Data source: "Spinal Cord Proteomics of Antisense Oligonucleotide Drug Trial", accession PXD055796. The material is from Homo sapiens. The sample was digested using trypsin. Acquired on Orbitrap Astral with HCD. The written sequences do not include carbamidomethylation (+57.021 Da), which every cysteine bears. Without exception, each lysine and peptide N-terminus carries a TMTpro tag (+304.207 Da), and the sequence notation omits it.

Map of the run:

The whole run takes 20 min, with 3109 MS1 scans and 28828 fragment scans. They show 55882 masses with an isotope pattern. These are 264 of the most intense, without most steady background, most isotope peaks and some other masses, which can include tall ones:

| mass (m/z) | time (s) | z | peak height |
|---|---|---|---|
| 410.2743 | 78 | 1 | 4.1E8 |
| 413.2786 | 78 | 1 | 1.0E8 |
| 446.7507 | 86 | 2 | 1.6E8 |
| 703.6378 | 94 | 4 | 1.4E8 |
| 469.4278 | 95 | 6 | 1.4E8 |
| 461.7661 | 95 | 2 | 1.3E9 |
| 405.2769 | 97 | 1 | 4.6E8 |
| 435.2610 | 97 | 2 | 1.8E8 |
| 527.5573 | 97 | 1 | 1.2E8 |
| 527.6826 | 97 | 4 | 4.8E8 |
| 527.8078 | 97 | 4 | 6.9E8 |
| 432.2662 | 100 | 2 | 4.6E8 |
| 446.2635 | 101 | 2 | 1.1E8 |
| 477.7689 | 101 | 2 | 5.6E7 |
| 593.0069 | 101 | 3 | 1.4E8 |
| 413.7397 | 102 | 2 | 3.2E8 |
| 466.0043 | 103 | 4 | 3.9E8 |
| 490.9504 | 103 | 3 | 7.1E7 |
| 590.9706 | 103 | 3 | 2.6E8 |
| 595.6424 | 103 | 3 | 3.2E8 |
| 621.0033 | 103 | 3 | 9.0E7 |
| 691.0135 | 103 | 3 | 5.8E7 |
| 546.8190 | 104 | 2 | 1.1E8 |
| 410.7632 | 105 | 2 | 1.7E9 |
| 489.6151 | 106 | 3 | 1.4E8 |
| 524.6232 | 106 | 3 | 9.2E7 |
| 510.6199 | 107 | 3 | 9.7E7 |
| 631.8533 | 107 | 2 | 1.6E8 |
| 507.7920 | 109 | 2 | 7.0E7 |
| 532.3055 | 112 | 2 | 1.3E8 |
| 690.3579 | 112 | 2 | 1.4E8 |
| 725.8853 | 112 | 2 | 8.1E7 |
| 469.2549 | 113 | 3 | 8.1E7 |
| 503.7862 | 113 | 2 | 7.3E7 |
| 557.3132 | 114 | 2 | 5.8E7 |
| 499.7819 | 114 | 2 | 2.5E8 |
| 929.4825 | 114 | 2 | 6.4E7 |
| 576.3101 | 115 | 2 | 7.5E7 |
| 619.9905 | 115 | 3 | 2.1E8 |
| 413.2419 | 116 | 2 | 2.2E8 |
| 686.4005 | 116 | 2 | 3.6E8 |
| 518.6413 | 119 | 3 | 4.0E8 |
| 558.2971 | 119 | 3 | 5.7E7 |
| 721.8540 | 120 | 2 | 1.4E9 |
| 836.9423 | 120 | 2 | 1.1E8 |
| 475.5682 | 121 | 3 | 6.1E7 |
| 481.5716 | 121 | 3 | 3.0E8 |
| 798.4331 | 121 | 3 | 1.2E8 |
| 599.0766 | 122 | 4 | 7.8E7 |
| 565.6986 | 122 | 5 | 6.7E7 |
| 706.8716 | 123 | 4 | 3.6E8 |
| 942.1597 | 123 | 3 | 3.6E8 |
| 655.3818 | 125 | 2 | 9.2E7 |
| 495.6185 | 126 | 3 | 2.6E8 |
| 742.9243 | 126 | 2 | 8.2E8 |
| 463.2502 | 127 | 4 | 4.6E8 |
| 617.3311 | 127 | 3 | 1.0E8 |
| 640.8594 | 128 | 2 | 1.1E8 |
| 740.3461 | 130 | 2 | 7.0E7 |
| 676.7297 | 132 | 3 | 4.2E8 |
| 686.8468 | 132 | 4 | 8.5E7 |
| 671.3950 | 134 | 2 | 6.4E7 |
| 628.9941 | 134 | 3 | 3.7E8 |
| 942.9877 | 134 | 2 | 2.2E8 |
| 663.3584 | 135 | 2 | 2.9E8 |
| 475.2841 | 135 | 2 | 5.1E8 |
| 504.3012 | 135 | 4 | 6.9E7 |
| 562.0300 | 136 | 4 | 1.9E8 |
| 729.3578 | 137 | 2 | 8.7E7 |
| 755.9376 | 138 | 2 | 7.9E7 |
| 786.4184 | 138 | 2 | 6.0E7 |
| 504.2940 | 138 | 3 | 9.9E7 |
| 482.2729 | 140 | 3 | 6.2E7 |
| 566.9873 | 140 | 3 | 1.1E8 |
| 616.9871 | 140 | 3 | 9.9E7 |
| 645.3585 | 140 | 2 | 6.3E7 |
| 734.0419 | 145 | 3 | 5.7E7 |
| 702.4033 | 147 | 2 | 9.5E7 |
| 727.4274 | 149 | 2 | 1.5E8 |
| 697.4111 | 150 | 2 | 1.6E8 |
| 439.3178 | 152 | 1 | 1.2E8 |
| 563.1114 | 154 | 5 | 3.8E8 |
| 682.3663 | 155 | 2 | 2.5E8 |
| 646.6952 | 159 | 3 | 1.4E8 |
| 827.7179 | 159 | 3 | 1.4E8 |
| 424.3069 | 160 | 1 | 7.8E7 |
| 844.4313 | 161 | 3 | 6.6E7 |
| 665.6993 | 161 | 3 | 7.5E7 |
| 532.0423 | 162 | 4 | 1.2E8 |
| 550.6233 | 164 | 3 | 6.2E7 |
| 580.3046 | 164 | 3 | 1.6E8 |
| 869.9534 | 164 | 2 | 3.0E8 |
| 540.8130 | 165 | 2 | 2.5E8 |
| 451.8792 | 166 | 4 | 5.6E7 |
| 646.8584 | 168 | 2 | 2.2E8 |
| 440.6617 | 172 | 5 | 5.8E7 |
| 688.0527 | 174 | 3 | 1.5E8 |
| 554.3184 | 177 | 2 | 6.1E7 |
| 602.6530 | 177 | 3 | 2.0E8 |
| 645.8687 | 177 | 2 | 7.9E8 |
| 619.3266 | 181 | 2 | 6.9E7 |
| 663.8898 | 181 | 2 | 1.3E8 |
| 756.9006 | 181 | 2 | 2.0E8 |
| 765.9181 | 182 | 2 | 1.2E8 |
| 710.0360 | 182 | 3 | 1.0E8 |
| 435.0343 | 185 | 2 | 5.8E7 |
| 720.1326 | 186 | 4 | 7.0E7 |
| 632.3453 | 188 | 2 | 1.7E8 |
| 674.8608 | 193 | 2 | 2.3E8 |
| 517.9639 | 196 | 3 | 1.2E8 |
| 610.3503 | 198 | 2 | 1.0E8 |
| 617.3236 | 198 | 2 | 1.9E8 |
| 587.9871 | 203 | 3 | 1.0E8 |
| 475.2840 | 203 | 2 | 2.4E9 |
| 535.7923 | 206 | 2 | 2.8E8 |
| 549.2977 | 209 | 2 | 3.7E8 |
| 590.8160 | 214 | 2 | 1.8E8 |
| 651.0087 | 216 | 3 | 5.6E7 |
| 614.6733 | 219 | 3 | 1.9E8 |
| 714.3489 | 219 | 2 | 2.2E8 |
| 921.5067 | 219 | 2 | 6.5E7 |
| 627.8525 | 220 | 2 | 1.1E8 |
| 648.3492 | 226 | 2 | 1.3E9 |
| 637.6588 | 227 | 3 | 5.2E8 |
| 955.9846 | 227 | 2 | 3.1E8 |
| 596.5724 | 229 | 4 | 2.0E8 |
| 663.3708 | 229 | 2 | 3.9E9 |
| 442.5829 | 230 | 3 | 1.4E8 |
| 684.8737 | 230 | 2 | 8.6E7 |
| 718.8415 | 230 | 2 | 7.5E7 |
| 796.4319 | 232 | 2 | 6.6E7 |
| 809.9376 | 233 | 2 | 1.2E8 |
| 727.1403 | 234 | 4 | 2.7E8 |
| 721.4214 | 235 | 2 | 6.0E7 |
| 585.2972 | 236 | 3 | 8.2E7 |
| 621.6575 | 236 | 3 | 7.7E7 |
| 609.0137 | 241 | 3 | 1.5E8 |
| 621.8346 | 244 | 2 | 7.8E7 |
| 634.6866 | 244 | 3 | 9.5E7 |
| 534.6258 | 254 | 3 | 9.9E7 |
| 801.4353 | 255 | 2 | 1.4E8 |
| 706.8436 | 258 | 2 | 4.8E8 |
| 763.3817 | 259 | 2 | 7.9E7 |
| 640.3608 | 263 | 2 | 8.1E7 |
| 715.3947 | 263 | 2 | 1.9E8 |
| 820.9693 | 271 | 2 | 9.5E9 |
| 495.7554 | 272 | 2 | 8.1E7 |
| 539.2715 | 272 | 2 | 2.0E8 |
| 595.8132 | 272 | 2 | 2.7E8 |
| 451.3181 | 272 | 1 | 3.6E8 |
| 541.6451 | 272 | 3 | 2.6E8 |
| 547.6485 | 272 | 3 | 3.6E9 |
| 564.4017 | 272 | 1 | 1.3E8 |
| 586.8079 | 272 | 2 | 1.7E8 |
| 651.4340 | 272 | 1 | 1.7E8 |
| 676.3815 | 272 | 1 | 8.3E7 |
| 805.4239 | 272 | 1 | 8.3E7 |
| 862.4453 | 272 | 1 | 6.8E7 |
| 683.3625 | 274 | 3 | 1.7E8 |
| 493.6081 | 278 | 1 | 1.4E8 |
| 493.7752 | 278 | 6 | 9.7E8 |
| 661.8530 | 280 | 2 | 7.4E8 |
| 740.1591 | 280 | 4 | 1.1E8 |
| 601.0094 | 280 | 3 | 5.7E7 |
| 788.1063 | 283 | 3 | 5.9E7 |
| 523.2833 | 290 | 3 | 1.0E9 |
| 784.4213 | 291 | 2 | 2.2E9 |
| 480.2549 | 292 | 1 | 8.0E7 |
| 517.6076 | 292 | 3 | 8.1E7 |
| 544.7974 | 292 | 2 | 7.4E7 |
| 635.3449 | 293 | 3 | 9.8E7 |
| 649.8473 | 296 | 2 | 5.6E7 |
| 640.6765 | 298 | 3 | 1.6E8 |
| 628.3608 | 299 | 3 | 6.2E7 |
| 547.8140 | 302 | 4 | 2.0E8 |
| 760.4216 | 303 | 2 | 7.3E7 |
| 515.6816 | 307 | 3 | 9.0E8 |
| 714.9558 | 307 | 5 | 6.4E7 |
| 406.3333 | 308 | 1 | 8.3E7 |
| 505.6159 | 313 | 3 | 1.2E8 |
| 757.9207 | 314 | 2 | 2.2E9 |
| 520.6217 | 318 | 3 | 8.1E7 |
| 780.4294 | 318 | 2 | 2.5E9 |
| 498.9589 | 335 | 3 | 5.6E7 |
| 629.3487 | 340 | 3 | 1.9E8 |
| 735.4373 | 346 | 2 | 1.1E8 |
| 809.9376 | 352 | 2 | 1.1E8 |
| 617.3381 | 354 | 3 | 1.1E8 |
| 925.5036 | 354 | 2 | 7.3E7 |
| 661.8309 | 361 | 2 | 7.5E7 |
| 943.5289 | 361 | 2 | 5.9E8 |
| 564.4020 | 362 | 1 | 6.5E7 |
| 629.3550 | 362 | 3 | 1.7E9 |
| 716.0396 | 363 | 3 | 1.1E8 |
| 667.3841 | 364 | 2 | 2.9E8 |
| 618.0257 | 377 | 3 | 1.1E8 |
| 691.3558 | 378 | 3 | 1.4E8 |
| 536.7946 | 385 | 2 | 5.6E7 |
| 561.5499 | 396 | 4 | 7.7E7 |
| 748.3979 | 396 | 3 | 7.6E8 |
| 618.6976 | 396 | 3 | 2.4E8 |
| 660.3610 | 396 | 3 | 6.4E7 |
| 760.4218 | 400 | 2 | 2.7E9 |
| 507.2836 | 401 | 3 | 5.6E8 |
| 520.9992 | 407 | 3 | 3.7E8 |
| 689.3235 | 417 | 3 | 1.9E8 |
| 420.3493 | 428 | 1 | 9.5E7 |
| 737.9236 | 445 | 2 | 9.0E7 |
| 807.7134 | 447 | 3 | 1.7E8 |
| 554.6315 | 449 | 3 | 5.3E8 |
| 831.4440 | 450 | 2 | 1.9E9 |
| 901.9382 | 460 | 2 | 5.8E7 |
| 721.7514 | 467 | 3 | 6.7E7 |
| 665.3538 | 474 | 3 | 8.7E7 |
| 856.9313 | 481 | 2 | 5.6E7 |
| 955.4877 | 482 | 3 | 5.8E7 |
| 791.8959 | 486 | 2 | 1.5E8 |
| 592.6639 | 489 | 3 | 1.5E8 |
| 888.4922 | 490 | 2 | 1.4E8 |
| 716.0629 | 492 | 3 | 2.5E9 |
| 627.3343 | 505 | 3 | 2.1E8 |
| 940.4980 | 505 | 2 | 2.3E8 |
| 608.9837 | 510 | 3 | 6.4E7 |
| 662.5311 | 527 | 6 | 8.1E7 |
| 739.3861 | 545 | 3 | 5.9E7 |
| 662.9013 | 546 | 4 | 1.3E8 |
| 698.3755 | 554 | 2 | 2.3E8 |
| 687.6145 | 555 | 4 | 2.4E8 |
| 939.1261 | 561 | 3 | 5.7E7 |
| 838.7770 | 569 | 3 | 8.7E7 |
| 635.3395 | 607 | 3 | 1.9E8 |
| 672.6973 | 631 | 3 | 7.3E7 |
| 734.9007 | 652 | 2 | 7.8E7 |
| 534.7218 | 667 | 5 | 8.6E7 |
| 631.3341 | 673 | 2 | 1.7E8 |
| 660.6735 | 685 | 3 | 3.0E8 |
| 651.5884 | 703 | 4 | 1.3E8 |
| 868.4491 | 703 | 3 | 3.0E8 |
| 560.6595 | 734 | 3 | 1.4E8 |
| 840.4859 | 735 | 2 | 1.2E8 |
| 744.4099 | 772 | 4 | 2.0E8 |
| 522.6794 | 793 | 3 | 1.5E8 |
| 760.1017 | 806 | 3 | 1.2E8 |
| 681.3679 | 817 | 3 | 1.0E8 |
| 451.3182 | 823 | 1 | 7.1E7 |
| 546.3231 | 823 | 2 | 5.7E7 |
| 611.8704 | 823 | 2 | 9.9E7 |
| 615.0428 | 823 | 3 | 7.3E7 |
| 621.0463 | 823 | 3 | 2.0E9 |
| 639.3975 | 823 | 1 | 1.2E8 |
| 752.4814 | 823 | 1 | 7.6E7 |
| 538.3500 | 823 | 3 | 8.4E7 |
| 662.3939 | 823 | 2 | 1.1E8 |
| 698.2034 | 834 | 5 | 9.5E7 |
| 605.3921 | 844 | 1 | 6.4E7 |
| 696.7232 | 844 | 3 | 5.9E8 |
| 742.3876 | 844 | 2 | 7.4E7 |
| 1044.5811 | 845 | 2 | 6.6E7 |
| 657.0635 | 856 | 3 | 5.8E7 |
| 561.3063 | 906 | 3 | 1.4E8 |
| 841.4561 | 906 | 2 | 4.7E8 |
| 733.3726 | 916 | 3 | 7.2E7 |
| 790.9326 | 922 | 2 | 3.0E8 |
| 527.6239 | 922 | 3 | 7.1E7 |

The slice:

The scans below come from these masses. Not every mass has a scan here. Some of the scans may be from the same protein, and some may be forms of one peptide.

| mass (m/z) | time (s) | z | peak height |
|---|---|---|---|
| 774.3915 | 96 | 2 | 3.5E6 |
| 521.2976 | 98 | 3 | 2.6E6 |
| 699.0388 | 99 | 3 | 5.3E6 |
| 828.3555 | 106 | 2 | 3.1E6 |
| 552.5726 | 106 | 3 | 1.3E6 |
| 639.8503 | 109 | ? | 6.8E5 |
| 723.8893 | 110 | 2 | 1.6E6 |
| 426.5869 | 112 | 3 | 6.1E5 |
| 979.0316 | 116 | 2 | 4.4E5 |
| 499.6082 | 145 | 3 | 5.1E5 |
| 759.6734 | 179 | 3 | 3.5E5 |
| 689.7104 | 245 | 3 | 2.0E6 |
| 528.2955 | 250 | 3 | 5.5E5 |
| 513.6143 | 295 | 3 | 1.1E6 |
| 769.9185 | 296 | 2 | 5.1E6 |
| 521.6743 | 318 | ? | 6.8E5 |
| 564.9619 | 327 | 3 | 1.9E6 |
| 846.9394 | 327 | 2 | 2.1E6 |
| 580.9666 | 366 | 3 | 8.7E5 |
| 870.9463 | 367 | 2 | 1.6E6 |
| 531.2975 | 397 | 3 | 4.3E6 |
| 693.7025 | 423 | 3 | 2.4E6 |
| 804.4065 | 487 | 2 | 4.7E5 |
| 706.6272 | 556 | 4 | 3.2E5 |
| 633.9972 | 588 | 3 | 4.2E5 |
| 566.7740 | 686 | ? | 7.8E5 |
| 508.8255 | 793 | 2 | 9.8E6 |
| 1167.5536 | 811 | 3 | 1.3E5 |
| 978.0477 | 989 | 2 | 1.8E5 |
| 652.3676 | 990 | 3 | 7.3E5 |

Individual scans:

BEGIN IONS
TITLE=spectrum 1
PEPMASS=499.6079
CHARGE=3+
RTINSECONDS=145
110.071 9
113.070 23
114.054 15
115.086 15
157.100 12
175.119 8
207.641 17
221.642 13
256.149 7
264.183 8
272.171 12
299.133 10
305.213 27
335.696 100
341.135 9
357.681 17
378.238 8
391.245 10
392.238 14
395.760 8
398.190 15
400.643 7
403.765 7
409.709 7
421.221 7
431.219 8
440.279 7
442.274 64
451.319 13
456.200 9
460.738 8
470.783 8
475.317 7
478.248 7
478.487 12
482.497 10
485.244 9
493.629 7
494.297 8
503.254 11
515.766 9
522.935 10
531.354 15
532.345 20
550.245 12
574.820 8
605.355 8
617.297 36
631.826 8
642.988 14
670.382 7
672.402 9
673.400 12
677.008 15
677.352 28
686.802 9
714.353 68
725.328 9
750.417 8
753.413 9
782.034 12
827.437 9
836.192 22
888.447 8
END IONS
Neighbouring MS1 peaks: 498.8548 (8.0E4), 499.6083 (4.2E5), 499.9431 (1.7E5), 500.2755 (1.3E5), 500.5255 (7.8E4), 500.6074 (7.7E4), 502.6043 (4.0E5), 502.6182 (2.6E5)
Ranked matches:
  HIDLPNEQAR, 98%
Annotated peaks: b_3++ = 335.70 | y_6 = 714.35 | b_1 = 442.27 | y_5 = 617.30 | whole tag = 305.21 | y_6++ = 357.68 | b_4++ = 392.24 | b_1++ = 221.64 | y_4 = 503.25 | y_4-H2O = 485.24 | y_7 = 827.44 | imm(H) = 110.07 | y_1 = 175.12 | b_3 = 670.38

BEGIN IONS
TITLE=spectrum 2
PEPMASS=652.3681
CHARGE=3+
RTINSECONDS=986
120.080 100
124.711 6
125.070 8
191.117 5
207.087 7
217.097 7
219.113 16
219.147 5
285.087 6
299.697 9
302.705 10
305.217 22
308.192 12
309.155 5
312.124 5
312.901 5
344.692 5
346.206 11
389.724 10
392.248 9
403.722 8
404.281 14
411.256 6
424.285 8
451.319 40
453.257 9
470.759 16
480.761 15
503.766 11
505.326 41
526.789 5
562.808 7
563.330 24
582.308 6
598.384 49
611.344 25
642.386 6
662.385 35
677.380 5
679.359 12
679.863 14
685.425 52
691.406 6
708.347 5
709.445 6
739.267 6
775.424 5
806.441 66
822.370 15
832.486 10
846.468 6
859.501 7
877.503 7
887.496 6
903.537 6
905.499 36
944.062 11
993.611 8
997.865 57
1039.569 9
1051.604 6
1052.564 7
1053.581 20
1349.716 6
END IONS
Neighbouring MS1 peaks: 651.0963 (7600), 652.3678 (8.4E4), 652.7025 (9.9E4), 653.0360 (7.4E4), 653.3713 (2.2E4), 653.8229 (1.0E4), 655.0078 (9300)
Ranked matches:
  SLWDVFAFSFK, 99%
Annotated peaks: imm(F) = 120.08 | b_4 = 806.44 | y_3 = 685.43 | y_2 = 598.38 | b_2 = 505.33 | y_1 = 451.32 | b_5 = 905.50 | int FA = 219.11 | y_4 = 832.49 | b_1 = 392.25 | y_2++ = 299.70 | b_6 = 1052.56 | a_5 = 877.50 | y_5 = 903.54 | b_3 = 691.41 | b_5-H2O = 887.50 | int FA-CO = 191.12

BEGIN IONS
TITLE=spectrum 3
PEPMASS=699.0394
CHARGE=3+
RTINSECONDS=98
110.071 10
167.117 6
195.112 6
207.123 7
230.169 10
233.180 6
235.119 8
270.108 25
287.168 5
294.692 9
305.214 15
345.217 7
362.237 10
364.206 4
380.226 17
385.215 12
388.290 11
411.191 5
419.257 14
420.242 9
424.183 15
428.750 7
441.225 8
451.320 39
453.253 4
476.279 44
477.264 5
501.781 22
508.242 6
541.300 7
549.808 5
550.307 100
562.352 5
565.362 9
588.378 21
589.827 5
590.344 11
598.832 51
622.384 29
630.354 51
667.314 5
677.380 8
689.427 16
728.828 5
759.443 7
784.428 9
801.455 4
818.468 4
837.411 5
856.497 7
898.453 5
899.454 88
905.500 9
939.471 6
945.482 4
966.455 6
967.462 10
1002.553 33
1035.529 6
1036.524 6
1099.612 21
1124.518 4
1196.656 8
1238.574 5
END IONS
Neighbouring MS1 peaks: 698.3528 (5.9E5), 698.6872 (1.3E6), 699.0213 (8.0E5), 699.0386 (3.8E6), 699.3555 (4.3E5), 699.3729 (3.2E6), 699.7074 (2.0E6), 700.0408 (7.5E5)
Ranked matches:
  GGGPGPGDPPPSETHK, 99%
Annotated peaks: y_7++ = 550.31 | b_8 = 899.45 | y_8++ = 598.83 | b_5 = 630.35 | b_3 = 476.28 | y_1 = 451.32 | y_6 = 1002.55 | int PGD = 270.11 | y_6++ = 501.78 | y_2 = 588.38 | y_7 = 1099.61 | y_3 = 689.43 | whole tag = 305.21 | int PGPGD = 424.18 | b_2 = 419.26 | imm(H) = 110.07 | b_1 = 362.24 | b_7 = 784.43 | y_2++ = 294.69 | y_5 = 905.50 | y_8 = 1196.66 | y_3++ = 345.22 | y_7-H2O++ = 541.30 | int PP-CO = 167.12 | int PP = 195.11 | int PPPSE = 508.24 | y_8-H2O++ = 589.83 | y_4 = 818.47 | y_5++ = 453.25

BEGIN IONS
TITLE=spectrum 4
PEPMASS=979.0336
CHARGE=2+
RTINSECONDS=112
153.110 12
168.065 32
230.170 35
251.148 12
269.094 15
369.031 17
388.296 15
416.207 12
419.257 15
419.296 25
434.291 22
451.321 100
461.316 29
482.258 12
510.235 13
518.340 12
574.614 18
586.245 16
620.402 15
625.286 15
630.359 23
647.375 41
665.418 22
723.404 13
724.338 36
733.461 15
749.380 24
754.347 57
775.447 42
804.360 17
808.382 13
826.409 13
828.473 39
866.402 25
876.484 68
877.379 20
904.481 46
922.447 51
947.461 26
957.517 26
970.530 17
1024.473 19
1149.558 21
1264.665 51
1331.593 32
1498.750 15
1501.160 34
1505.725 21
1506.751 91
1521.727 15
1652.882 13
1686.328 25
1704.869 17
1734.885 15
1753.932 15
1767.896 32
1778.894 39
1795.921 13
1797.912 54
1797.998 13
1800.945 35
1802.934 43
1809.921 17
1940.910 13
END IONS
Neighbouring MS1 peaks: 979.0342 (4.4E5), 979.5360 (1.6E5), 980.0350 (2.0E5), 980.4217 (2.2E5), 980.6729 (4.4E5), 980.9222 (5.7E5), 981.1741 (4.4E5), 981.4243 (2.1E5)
Ranked matches:
  RGEGAEPQYVDK, 99%
Annotated peaks: y_1 = 451.32 | b_11 = 1506.75 | a_6 = 876.48 | b_6 = 904.48 | b_5 = 775.45 | b_3 = 647.38 | y_4 = 828.47 | b_1 = 461.32 | b_3-NH3 = 630.36 | y_3 = 665.42 | y_1-NH3 = 434.29 | p-NH3++ = 970.53 | b_2 = 518.34

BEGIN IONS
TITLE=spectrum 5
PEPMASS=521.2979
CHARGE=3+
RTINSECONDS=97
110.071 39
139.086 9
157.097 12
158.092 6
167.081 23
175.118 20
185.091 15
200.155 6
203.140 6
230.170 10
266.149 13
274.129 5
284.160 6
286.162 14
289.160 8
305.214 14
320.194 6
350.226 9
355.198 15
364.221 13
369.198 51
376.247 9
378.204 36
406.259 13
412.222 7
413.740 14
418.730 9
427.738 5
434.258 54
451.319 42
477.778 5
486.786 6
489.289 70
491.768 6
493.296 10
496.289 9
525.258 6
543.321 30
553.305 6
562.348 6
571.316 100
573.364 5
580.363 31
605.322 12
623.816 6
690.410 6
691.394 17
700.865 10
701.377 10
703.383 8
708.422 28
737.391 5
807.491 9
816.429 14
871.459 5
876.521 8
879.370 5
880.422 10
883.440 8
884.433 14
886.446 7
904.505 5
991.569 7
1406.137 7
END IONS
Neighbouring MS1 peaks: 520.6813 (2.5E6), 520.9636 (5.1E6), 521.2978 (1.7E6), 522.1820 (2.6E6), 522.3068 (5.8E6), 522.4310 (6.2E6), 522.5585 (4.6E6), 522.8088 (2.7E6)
Ranked matches:
  EHPSVQEK, 99%
Annotated peaks: b_2 = 571.32 | b_1 = 434.26 | b_4-H2O++ = 369.20 | y_1 = 451.32 | imm(H) = 110.07 | b_4++ = 378.20 | y_2 = 580.36 | a_2 = 543.32 | y_3 = 708.42 | int PS-H2O = 167.08 | y_3-NH3 = 691.39 | int PS = 185.09 | b_2++ = 286.16 | whole tag = 305.21 | int PSV-H2O = 266.15 | a_1 = 406.26 | int PS-CO = 157.10 | b_5-H2O++ = 418.73 | y_6++ = 496.29 | y_4 = 807.49 | int PSVQ = 412.22 | y_6 = 991.57 | int PSV = 284.16 | y_2-H2O = 562.35 | y_3-H2O = 690.41 | b_6++ = 491.77 | b_2-H2O = 553.31 | b_5++ = 427.74 | b_4-H2O = 737.39

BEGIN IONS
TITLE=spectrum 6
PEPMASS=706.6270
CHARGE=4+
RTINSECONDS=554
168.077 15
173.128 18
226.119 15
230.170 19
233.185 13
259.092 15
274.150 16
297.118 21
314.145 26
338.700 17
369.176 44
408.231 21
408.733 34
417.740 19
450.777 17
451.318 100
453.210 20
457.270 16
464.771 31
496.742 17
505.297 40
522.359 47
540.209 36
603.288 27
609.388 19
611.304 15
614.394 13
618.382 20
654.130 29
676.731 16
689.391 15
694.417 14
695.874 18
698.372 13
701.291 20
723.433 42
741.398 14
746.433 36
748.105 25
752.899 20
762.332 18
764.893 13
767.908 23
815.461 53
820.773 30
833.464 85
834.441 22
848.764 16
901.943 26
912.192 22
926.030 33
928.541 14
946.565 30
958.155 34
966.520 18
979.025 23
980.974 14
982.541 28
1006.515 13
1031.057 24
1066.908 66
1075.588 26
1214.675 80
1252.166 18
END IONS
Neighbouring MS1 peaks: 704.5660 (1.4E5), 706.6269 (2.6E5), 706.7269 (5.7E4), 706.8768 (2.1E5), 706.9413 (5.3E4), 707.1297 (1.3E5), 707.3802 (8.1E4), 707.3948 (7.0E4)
Ranked matches:
  AELQSIEEGVQGQQDALNSAK, 99%
Annotated peaks: y_1 = 451.32 | b_5 = 833.46 | b_5-H2O = 815.46 | y_2 = 522.36 | y_4 = 723.43 | b_2 = 505.30 | b_4 = 746.43 | b_6 = 946.57 | int QGQ = 314.15 | b_7 = 1075.59 | b_3 = 618.38 | y_3 = 609.39 | b_6-H2O = 928.54

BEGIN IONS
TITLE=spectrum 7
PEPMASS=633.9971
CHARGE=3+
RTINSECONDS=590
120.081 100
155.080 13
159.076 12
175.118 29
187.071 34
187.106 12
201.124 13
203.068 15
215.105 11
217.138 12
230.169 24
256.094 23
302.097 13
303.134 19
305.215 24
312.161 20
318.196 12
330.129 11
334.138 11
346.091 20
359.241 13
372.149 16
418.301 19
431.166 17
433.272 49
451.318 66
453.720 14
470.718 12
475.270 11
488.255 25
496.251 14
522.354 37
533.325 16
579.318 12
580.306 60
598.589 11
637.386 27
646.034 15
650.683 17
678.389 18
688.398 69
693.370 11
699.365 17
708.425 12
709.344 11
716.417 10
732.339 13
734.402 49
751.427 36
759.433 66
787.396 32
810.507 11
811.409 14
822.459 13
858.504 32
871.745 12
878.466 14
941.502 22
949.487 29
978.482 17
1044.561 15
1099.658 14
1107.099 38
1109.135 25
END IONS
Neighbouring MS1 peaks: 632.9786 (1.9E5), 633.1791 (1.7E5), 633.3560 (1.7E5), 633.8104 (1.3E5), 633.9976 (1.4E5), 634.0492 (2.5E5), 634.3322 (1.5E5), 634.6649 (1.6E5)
Ranked matches:
  QM[+15.9949]FEGEVASLEALR, 99%
Annotated peaks: imm(F) = 120.08 | y_6 = 688.40 | y_7 = 759.43 | b_2 = 580.31 | b_1 = 433.27 | y_8 = 858.50 | y_1 = 175.12 | whole tag = 305.22 | b_6-CH4SO = 978.48 | y_10 = 1044.56 | y_3 = 359.24 | int FEG = 334.14

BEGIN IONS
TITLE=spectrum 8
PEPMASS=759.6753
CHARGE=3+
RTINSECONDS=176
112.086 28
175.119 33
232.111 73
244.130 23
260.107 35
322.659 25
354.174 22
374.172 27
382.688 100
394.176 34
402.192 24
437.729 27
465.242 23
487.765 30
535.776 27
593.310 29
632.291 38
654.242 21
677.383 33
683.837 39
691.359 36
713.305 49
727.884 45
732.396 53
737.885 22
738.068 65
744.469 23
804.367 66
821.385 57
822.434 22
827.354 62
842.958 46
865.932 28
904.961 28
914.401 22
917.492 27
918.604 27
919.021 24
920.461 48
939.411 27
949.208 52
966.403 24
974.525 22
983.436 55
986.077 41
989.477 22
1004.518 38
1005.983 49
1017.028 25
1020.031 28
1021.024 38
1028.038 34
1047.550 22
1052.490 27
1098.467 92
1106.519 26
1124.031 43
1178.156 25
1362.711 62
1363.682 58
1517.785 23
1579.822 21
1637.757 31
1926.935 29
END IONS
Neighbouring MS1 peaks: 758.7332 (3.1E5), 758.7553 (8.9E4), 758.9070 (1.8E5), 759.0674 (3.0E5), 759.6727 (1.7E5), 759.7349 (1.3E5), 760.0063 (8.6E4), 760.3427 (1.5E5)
Ranked matches:
  CQNGGVCVDGVNTYNCR, 99%
Annotated peaks: y_9 = 1098.47 | b_5-NH3 = 804.37 | y_6 = 827.35 | b_5 = 821.39 | y_8 = 983.44 | y_5 = 713.31 | b_6 = 920.46 | y_1 = 175.12 | b_2 = 593.31 | imm(R-NH3) = 112.09 | y_8-NH3 = 966.40 | b_1 = 465.24

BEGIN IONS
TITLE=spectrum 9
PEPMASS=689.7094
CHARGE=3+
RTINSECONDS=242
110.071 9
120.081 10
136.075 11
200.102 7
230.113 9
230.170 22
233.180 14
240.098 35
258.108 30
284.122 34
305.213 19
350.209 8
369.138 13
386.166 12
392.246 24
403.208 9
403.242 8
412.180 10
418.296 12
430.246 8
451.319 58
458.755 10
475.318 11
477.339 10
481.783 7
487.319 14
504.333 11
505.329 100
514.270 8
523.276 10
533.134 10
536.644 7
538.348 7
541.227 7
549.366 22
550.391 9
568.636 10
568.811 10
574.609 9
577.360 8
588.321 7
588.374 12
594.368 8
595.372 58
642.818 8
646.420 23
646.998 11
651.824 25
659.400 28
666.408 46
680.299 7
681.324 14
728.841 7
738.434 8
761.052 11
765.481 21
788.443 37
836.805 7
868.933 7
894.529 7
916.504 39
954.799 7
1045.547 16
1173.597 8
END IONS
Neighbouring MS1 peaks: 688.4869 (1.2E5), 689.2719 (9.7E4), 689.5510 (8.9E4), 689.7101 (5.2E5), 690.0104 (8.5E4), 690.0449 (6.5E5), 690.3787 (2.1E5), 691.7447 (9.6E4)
Ranked matches:
  SLPGEQEQEVAGSK, 99%
Annotated peaks: b_2 = 505.33 | y_1 = 451.32 | y_3 = 595.37 | y_4 = 666.41 | b_6 = 916.50 | b_5 = 788.44 | int EQ-H2O = 240.10 | int PGE = 284.12 | int EQ = 258.11 | b_4 = 659.40 | b_1 = 392.25 | y_5 = 765.48 | whole tag = 305.21 | b_7 = 1045.55 | b_2-H2O = 487.32 | int QEQ = 386.17 | int PGEQ = 412.18 | a_2 = 477.34 | int EQ-CO = 230.11 | b_8 = 1173.60 | y_3-H2O = 577.36 | y_2 = 538.35 | y_6 = 894.53 | int PGEQE = 541.23

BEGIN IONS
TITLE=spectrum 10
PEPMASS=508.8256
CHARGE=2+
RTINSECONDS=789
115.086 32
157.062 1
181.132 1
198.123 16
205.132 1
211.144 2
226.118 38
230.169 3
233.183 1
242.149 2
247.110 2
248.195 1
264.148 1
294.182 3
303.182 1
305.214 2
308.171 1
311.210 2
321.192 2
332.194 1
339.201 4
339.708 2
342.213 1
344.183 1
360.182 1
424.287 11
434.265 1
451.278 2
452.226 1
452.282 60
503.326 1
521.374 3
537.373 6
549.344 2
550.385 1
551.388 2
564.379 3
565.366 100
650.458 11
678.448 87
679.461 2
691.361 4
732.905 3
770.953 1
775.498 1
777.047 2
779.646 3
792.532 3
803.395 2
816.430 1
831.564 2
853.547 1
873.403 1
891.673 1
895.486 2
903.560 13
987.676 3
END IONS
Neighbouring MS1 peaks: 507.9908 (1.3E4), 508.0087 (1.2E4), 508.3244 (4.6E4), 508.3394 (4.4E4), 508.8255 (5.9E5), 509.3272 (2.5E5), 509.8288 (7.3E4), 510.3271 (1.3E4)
Ranked matches: none found

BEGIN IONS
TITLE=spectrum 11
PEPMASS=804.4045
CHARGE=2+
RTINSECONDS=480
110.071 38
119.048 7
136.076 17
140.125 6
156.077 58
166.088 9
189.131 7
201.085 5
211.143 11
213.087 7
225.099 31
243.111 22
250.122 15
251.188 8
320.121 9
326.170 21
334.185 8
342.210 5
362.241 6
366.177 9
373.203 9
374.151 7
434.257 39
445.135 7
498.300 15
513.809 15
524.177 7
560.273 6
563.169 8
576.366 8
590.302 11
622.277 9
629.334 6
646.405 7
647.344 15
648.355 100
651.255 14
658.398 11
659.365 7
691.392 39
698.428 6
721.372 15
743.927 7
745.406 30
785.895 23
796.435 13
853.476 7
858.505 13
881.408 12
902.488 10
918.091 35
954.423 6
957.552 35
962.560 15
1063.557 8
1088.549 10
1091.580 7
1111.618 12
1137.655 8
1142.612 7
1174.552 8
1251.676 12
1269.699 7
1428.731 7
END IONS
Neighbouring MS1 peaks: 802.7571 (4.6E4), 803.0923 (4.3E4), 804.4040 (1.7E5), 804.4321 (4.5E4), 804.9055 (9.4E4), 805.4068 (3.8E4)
Ranked matches:
  EVDPLVYNMSH, 99%
Annotated peaks: b_3 = 648.36 | y_1 = 156.08 | b_1 = 434.26 | imm(H) = 110.07 | b_6 = 957.55 | y_2-H2O = 225.10 | b_4 = 745.41 | y_2 = 243.11 | int DPL = 326.17 | imm(Y) = 136.08 | y_5 = 651.26 | b_5 = 858.51 | int PL = 211.14 | y_10 = 1174.55 | y_3 = 374.15 | int DP = 213.09

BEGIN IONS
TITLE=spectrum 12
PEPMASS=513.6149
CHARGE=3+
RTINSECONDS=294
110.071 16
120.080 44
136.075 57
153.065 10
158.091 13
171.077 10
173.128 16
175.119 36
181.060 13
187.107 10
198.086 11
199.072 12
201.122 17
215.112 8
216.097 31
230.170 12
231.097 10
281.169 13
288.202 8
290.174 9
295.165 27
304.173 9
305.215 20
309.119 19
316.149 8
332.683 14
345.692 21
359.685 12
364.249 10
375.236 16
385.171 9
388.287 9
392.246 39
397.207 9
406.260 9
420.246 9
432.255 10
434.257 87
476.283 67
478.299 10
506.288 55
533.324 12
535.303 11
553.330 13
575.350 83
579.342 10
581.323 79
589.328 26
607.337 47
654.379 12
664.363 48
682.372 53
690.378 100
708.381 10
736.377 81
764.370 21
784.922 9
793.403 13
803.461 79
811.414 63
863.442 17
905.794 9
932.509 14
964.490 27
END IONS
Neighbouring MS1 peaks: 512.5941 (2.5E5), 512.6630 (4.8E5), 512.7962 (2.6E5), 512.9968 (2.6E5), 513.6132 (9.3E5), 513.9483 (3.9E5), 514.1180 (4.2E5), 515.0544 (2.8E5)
Ranked matches:
  SNTEIDVTSLR, 99%
Annotated peaks: y_6 = 690.38 | y_5 = 575.35 | b_4 = 736.38 | y_7 = 803.46 | y_4 = 476.28 | b_2 = 506.29 | b_3 = 607.34 | b_1 = 392.25 | y_1 = 175.12 | int NT = 216.10 | b_6 = 964.49 | b_3-H2O = 589.33 | y_6++ = 345.69 | whole tag = 305.22 | int VT = 201.12 | int VT-CO = 173.13 | y_3 = 375.24 | y_8 = 932.51 | y_1-NH3 = 158.09 | int NT-H2O = 198.09 | int TE = 231.10 | a_1 = 364.25 | a_2 = 478.30 | a_4 = 708.38 | a_3 = 579.34 | int DVT = 316.15 | y_2 = 288.20

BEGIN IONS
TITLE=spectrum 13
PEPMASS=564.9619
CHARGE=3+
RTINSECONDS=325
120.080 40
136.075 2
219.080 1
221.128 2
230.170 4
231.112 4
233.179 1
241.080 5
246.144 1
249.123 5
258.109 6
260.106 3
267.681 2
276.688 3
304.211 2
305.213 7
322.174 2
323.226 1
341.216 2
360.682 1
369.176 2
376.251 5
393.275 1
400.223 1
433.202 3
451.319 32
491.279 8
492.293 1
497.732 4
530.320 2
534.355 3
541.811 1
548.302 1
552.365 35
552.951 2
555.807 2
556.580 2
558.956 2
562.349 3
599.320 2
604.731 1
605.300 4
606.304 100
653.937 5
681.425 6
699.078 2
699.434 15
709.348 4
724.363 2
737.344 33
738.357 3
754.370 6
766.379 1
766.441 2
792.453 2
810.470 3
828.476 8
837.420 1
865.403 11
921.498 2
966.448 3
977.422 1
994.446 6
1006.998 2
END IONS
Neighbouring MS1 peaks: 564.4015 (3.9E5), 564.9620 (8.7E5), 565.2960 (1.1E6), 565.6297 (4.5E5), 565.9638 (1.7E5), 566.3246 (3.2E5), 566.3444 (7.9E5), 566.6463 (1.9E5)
Ranked matches:
  ADDMQEFTK, 99%
Annotated peaks: b_3 = 606.30 | imm(F) = 120.08 | y_2 = 552.37 | b_4 = 737.34 | y_1 = 451.32 | y_3 = 699.43 | b_5 = 865.40 | b_2 = 491.28 | y_4 = 828.48 | whole tag = 305.21 | int QE = 258.11 | y_3-H2O = 681.43 | b_6 = 994.45 | int FT = 249.12 | b_1 = 376.25 | a_4 = 709.35 | int FT-H2O = 231.11 | y_2++ = 276.69 | y_4-H2O = 810.47 | y_2-H2O = 534.36 | int MQ = 260.11 | a_6 = 966.45 | int FT-CO = 221.13 | p-H2O+++ = 558.96 | y_3-H2O++ = 341.22 | y_2-H2O++ = 267.68 | b_6-NH3 = 977.42

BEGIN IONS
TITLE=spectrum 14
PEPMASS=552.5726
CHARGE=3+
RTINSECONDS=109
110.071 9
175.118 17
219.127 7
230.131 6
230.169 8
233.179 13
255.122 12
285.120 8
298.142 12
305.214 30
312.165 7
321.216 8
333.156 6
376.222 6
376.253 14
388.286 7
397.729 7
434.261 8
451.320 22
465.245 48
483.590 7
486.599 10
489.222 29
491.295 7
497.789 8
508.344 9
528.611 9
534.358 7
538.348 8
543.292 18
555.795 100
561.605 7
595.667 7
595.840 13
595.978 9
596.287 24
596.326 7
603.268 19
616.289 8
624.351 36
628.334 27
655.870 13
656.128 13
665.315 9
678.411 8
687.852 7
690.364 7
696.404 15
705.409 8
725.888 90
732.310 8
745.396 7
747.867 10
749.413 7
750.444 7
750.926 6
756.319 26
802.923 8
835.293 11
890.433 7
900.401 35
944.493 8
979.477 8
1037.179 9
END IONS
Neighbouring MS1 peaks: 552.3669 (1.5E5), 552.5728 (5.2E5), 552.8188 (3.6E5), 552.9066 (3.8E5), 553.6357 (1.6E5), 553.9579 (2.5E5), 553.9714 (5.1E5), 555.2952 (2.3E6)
Ranked matches:
  CMCPAENPGCR, 99%
Annotated peaks: b_1 = 465.25 | y_8 = 900.40 | whole tag = 305.21 | y_4 = 489.22 | b_3 = 756.32 | b_2 = 596.29 | y_5 = 603.27 | y_1 = 175.12 | int PAE = 298.14 | y_6 = 732.31

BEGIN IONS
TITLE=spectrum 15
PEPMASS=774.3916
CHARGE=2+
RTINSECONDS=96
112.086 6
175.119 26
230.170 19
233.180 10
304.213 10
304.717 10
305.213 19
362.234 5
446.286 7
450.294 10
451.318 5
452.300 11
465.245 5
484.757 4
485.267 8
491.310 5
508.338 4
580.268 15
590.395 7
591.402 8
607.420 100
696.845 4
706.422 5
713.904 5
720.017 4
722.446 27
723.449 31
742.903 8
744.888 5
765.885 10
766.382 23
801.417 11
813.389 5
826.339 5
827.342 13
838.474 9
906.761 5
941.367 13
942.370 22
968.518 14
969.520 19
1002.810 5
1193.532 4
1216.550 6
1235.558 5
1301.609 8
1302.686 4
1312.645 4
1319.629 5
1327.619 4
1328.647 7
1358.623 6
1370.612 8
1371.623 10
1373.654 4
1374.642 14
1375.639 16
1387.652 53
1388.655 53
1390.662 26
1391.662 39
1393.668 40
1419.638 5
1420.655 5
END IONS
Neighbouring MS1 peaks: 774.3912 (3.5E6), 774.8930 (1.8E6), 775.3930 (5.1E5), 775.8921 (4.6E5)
Ranked matches:
  CDMDDKR, 98%
Annotated peaks: y_2 = 607.42 | y_3 = 722.45 | y_1 = 175.12 | whole tag = 305.21 | b_2 = 580.27 | y_5 = 968.52 | b_5 = 941.37 | p-NH3++ = 765.89 | y_2-NH3 = 590.40 | imm(R-NH3) = 112.09 | b_4 = 826.34 | b_1 = 465.25 | y_5++ = 484.76 | b_6 = 1373.65

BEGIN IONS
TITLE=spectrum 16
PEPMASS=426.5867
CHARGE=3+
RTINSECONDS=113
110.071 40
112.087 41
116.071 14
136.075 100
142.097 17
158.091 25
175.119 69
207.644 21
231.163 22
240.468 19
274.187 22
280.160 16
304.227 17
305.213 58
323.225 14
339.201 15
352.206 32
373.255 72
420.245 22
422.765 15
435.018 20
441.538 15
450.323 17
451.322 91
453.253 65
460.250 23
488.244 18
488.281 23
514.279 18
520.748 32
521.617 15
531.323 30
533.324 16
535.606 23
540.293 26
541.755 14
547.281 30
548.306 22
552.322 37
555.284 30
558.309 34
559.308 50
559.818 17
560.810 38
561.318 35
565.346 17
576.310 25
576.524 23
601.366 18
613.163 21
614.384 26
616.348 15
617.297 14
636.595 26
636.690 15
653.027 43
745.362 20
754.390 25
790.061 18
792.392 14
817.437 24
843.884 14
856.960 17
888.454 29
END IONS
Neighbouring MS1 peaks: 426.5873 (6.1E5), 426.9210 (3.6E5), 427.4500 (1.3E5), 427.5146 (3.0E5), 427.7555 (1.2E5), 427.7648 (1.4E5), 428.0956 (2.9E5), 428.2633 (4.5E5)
Ranked matches:
  RSELDVVR, 99%
Annotated peaks: y_3 = 373.26 | y_1 = 175.12 | b_5++ = 453.25 | whole tag = 305.21 | imm(R-NH3) = 112.09 | b_7++ = 552.32 | b_2-NH3 = 531.32 | y_1-NH3 = 158.09 | y_7 = 817.44 | y_4 = 488.28 | y_2 = 274.19 | b_1++ = 231.16 | y_5 = 601.37 | b_3++ = 339.20

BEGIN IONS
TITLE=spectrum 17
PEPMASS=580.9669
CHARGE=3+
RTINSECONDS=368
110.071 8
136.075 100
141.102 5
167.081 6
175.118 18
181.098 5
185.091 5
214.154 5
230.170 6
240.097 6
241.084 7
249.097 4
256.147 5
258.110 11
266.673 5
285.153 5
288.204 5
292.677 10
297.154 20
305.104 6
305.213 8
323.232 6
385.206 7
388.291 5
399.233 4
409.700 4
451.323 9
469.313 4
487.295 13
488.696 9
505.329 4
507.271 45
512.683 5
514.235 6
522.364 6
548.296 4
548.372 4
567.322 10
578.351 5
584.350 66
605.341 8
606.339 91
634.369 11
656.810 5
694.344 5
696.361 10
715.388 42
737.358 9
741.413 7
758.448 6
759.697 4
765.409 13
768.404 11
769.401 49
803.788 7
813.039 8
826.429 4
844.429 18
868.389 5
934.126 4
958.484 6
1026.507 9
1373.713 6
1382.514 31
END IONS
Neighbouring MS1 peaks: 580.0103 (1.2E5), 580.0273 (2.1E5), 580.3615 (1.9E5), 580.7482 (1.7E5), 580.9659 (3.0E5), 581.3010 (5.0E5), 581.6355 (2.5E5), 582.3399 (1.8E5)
Ranked matches:
  SDVYQEMPAQLR, 99%
Annotated peaks: imm(Y) = 136.08 | b_3 = 606.34 | y_5 = 584.35 | b_4 = 769.40 | b_2 = 507.27 | y_6 = 715.39 | int PAQ = 297.15 | y_7 = 844.43 | y_1 = 175.12 | y_4 = 487.30 | y_5++ = 292.68 | y_5-NH3 = 567.32 | b_6 = 1026.51 | whole tag = 305.21 | y_2 = 288.20 | a_3 = 578.35 | y_7-H2O = 826.43 | y_3-NH3 = 399.23

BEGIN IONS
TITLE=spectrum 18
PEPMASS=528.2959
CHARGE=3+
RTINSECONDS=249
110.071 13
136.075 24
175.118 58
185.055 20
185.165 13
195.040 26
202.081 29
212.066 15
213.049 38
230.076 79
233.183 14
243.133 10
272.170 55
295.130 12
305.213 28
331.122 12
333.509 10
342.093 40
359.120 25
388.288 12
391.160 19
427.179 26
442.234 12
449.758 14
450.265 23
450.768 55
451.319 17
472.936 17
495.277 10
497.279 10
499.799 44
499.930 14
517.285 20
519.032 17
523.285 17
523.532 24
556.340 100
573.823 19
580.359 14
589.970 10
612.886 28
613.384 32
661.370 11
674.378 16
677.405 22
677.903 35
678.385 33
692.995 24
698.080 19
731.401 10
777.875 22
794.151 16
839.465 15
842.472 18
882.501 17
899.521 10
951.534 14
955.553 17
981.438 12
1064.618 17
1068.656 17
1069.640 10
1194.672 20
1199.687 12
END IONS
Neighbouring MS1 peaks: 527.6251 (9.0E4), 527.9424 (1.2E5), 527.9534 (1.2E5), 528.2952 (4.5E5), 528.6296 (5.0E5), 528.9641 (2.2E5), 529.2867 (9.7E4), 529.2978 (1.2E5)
Ranked matches: no confident match

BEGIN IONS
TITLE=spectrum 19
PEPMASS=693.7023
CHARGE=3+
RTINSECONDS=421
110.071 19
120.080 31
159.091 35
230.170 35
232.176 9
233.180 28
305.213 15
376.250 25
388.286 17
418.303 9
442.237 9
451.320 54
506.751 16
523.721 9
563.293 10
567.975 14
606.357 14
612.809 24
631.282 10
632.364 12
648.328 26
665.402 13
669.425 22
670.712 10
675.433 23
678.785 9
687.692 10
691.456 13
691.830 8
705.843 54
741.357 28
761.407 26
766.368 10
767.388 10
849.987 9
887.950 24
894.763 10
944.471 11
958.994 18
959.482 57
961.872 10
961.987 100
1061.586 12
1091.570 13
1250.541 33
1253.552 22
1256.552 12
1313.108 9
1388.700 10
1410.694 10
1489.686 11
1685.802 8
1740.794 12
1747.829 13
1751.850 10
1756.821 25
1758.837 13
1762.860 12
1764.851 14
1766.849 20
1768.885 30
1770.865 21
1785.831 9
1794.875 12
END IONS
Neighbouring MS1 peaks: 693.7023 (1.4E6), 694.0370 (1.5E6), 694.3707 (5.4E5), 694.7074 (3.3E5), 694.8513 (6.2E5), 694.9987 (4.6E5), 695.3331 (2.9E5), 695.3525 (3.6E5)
Ranked matches:
  AQQEQELAADAFK with a sodium ion in place of a proton (+21.982 Da) (unlocalised), 40%
  none of these, 60%
Annotated peaks: y_1 = 451.32 | imm(F) = 120.08 | b_4 = 761.41 | b_1 = 376.25 | y_3 = 669.43 | whole tag = 305.21 | b_3 = 632.36 | b_10 = 1410.69 | p-H2O+++ = 687.69

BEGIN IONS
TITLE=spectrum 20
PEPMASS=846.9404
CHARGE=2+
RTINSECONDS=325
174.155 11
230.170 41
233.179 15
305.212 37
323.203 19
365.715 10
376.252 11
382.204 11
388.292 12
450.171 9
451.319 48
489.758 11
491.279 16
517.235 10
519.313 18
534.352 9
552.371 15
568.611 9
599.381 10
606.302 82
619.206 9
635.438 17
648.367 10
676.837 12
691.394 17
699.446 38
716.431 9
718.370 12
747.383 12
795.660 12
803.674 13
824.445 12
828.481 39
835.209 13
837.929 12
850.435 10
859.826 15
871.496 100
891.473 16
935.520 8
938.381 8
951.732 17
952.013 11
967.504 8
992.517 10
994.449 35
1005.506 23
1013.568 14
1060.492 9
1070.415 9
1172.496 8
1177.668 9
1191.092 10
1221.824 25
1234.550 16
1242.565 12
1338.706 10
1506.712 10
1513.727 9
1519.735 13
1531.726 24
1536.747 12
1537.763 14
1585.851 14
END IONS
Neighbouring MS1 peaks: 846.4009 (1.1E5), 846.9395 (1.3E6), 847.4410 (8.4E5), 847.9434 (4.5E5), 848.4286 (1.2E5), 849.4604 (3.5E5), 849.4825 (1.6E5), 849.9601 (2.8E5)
The same neutral mass as scan 13, at another charge and at about the same time. The peaks in common include scan 13's b_1, b_2, b_3, b_6, y_1, y_2, y_3 and y_4.
Ranked matches:
  ADDMQEFTK, 99%
Annotated peaks: b_3 = 606.30 | y_1 = 451.32 | y_4 = 828.48 | y_3 = 699.45 | whole tag = 305.21 | b_6 = 994.45 | b_2 = 491.28 | y_2 = 552.37 | p-H2O++ = 837.93 | b_8 = 1242.57 | b_1 = 376.25 | y_2-H2O = 534.35

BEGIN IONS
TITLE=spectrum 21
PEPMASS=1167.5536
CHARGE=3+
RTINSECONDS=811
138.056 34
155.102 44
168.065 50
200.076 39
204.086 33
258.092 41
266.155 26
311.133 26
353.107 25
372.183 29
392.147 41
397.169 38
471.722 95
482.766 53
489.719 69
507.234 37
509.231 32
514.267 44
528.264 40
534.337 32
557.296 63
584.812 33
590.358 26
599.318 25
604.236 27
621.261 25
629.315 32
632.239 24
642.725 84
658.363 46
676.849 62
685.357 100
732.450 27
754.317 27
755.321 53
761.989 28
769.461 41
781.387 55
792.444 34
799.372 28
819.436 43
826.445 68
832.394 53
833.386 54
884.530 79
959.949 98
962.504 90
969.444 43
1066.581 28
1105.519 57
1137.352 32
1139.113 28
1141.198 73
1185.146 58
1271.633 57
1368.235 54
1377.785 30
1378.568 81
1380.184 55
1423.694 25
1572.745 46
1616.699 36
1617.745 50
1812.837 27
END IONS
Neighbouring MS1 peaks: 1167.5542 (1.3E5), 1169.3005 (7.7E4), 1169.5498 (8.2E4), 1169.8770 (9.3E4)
Ranked matches:
  DHQPCIIFMDEIDAIGGRRFSEGTSADR at M+3, 65%
  none of these, 35%
Annotated peaks: b_3 = 685.36 | b_13++ = 959.95 | b_5++ = 471.72 | b_2 = 557.30 | b_10++ = 781.39 | y_9 = 969.44 | b_6++ = 528.26 | b_7++ = 584.81

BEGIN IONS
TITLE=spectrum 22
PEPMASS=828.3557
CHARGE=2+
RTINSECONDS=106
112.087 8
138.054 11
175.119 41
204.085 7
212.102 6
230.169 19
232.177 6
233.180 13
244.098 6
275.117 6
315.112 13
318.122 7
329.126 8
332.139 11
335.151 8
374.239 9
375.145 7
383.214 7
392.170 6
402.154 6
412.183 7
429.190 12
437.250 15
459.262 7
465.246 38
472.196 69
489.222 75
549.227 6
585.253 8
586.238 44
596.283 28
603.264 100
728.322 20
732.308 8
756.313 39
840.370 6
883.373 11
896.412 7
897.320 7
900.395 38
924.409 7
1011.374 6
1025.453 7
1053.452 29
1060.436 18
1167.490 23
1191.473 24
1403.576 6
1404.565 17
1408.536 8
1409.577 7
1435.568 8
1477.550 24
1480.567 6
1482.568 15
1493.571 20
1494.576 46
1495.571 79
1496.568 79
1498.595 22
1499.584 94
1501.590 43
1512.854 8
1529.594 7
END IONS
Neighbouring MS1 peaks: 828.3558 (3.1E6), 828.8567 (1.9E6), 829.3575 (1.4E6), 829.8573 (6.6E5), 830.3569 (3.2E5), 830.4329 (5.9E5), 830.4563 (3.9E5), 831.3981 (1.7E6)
The same neutral mass as scan 14, at another charge and at about the same time. The peaks in common include scan 14's b_1, b_2, b_3, y_1, y_4, y_5, y_6 and y_8.
Ranked matches:
  CMCPAENPGCR, 99%
Annotated peaks: y_5 = 603.26 | y_4 = 489.22 | y_4-NH3 = 472.20 | y_5-NH3 = 586.24 | y_1 = 175.12 | b_3 = 756.31 | b_1 = 465.25 | y_8 = 900.40 | b_6 = 1053.45 | b_2 = 596.28 | y_10 = 1191.47 | b_7 = 1167.49 | a_3 = 728.32 | y_9 = 1060.44 | a_1 = 437.25 | int PGC = 315.11 | y_8-NH3 = 883.37 | imm(R-NH3) = 112.09 | y_6 = 732.31 | int CPA = 329.13 | y_2 = 335.15 | a_5 = 896.41 | a_6 = 1025.45 | y_3-NH3 = 375.15 | b_5 = 924.41 | y_2-NH3 = 318.12 | int PAEN = 412.18 | y_3 = 392.17 | int NP = 212.10

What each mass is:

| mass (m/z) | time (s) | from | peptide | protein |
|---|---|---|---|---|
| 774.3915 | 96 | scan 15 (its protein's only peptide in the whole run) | CDMDDKR | RAB10 (rests on one peptide) |
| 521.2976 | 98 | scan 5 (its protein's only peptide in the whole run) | EHPSVQEK | MAPK8IP3 (rests on one peptide) |
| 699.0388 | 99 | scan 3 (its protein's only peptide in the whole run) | GGGPGPGDPPPSETHK | RRAS (rests on one peptide) |
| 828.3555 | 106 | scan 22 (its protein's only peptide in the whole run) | CMCPAENPGCR | FBLN5 (rests on one peptide) |
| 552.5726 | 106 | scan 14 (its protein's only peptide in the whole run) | CMCPAENPGCR | FBLN5 (rests on one peptide) |
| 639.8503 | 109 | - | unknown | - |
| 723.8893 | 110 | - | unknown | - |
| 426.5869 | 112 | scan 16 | RSELDVVR | TOM1L2 |
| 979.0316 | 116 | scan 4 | RGEGAEPQYVDK | FN3K |
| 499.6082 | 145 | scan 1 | HIDLPNEQAR | PSMC6 |
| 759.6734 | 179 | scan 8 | CQNGGVCVDGVNTYNCR | NOTCH2 |
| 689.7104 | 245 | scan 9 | SLPGEQEQEVAGSK | NOTCH2 |
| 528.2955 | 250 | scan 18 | unknown | - |
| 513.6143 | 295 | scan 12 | SNTEIDVTSLR | AHCYL1 |
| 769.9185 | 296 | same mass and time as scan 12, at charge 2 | SNTEIDVTSLR | AHCYL1 |
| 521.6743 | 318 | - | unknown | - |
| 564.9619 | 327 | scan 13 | ADDMQEFTK | AHCYL1 |
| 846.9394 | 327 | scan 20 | ADDMQEFTK | AHCYL1 |
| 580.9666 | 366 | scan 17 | SDVYQEMPAQLR | BCKDHA |
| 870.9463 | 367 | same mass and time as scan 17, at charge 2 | SDVYQEMPAQLR | BCKDHA |
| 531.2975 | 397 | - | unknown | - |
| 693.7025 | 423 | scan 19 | AQQEQELAADAFK with a sodium ion in place of a proton (+21.982 Da); the site is not settled (only a guess) | PRKCSH, if the peptide is right |
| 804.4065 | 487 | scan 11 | EVDPLVYNMSH | PSMC6 |
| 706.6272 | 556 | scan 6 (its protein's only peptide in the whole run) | AELQSIEEGVQGQQDALNSAK | COG1 (rests on one peptide) |
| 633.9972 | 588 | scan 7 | QM[+15.9949]FEGEVASLEALR | FN3K |
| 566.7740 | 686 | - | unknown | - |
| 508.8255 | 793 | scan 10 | unknown | - |
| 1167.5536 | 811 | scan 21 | DHQPCIIFMDEIDAIGGRRFSEGTSADR at M+3 (uncertain) | PSMC6, if the peptide is right |
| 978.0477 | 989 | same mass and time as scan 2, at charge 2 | SLWDVFAFSFK | CNTNAP1 |
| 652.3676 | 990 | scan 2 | SLWDVFAFSFK | CNTNAP1 |

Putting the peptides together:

- Scans 1 and 11: 2 peptides of 26S proteasome regulatory subunit 10B (PSMC6, P62333). These scans cover residues 114-124 and 300-309 of its 389 residues. Scan 21 may belong here too.
- Scans 4 and 7: 2 peptides of Fructosamine-3-kinase (FN3K, Q9H479). These scans cover residues 50-63 and 131-142 of its 309 residues.
- Scans 8 and 9: 2 peptides of Neurogenic locus notch homolog protein 2 (NOTCH2, Q04721). These scans cover residues 269-285 and 1609-1622 of its 2471 residues.
- Scans 12, 13 and 20: 2 peptides of S-adenosylhomocysteine hydrolase-like protein 1 (AHCYL1, O43865). These scans cover residues 45-53 and 400-410 of its 530 residues.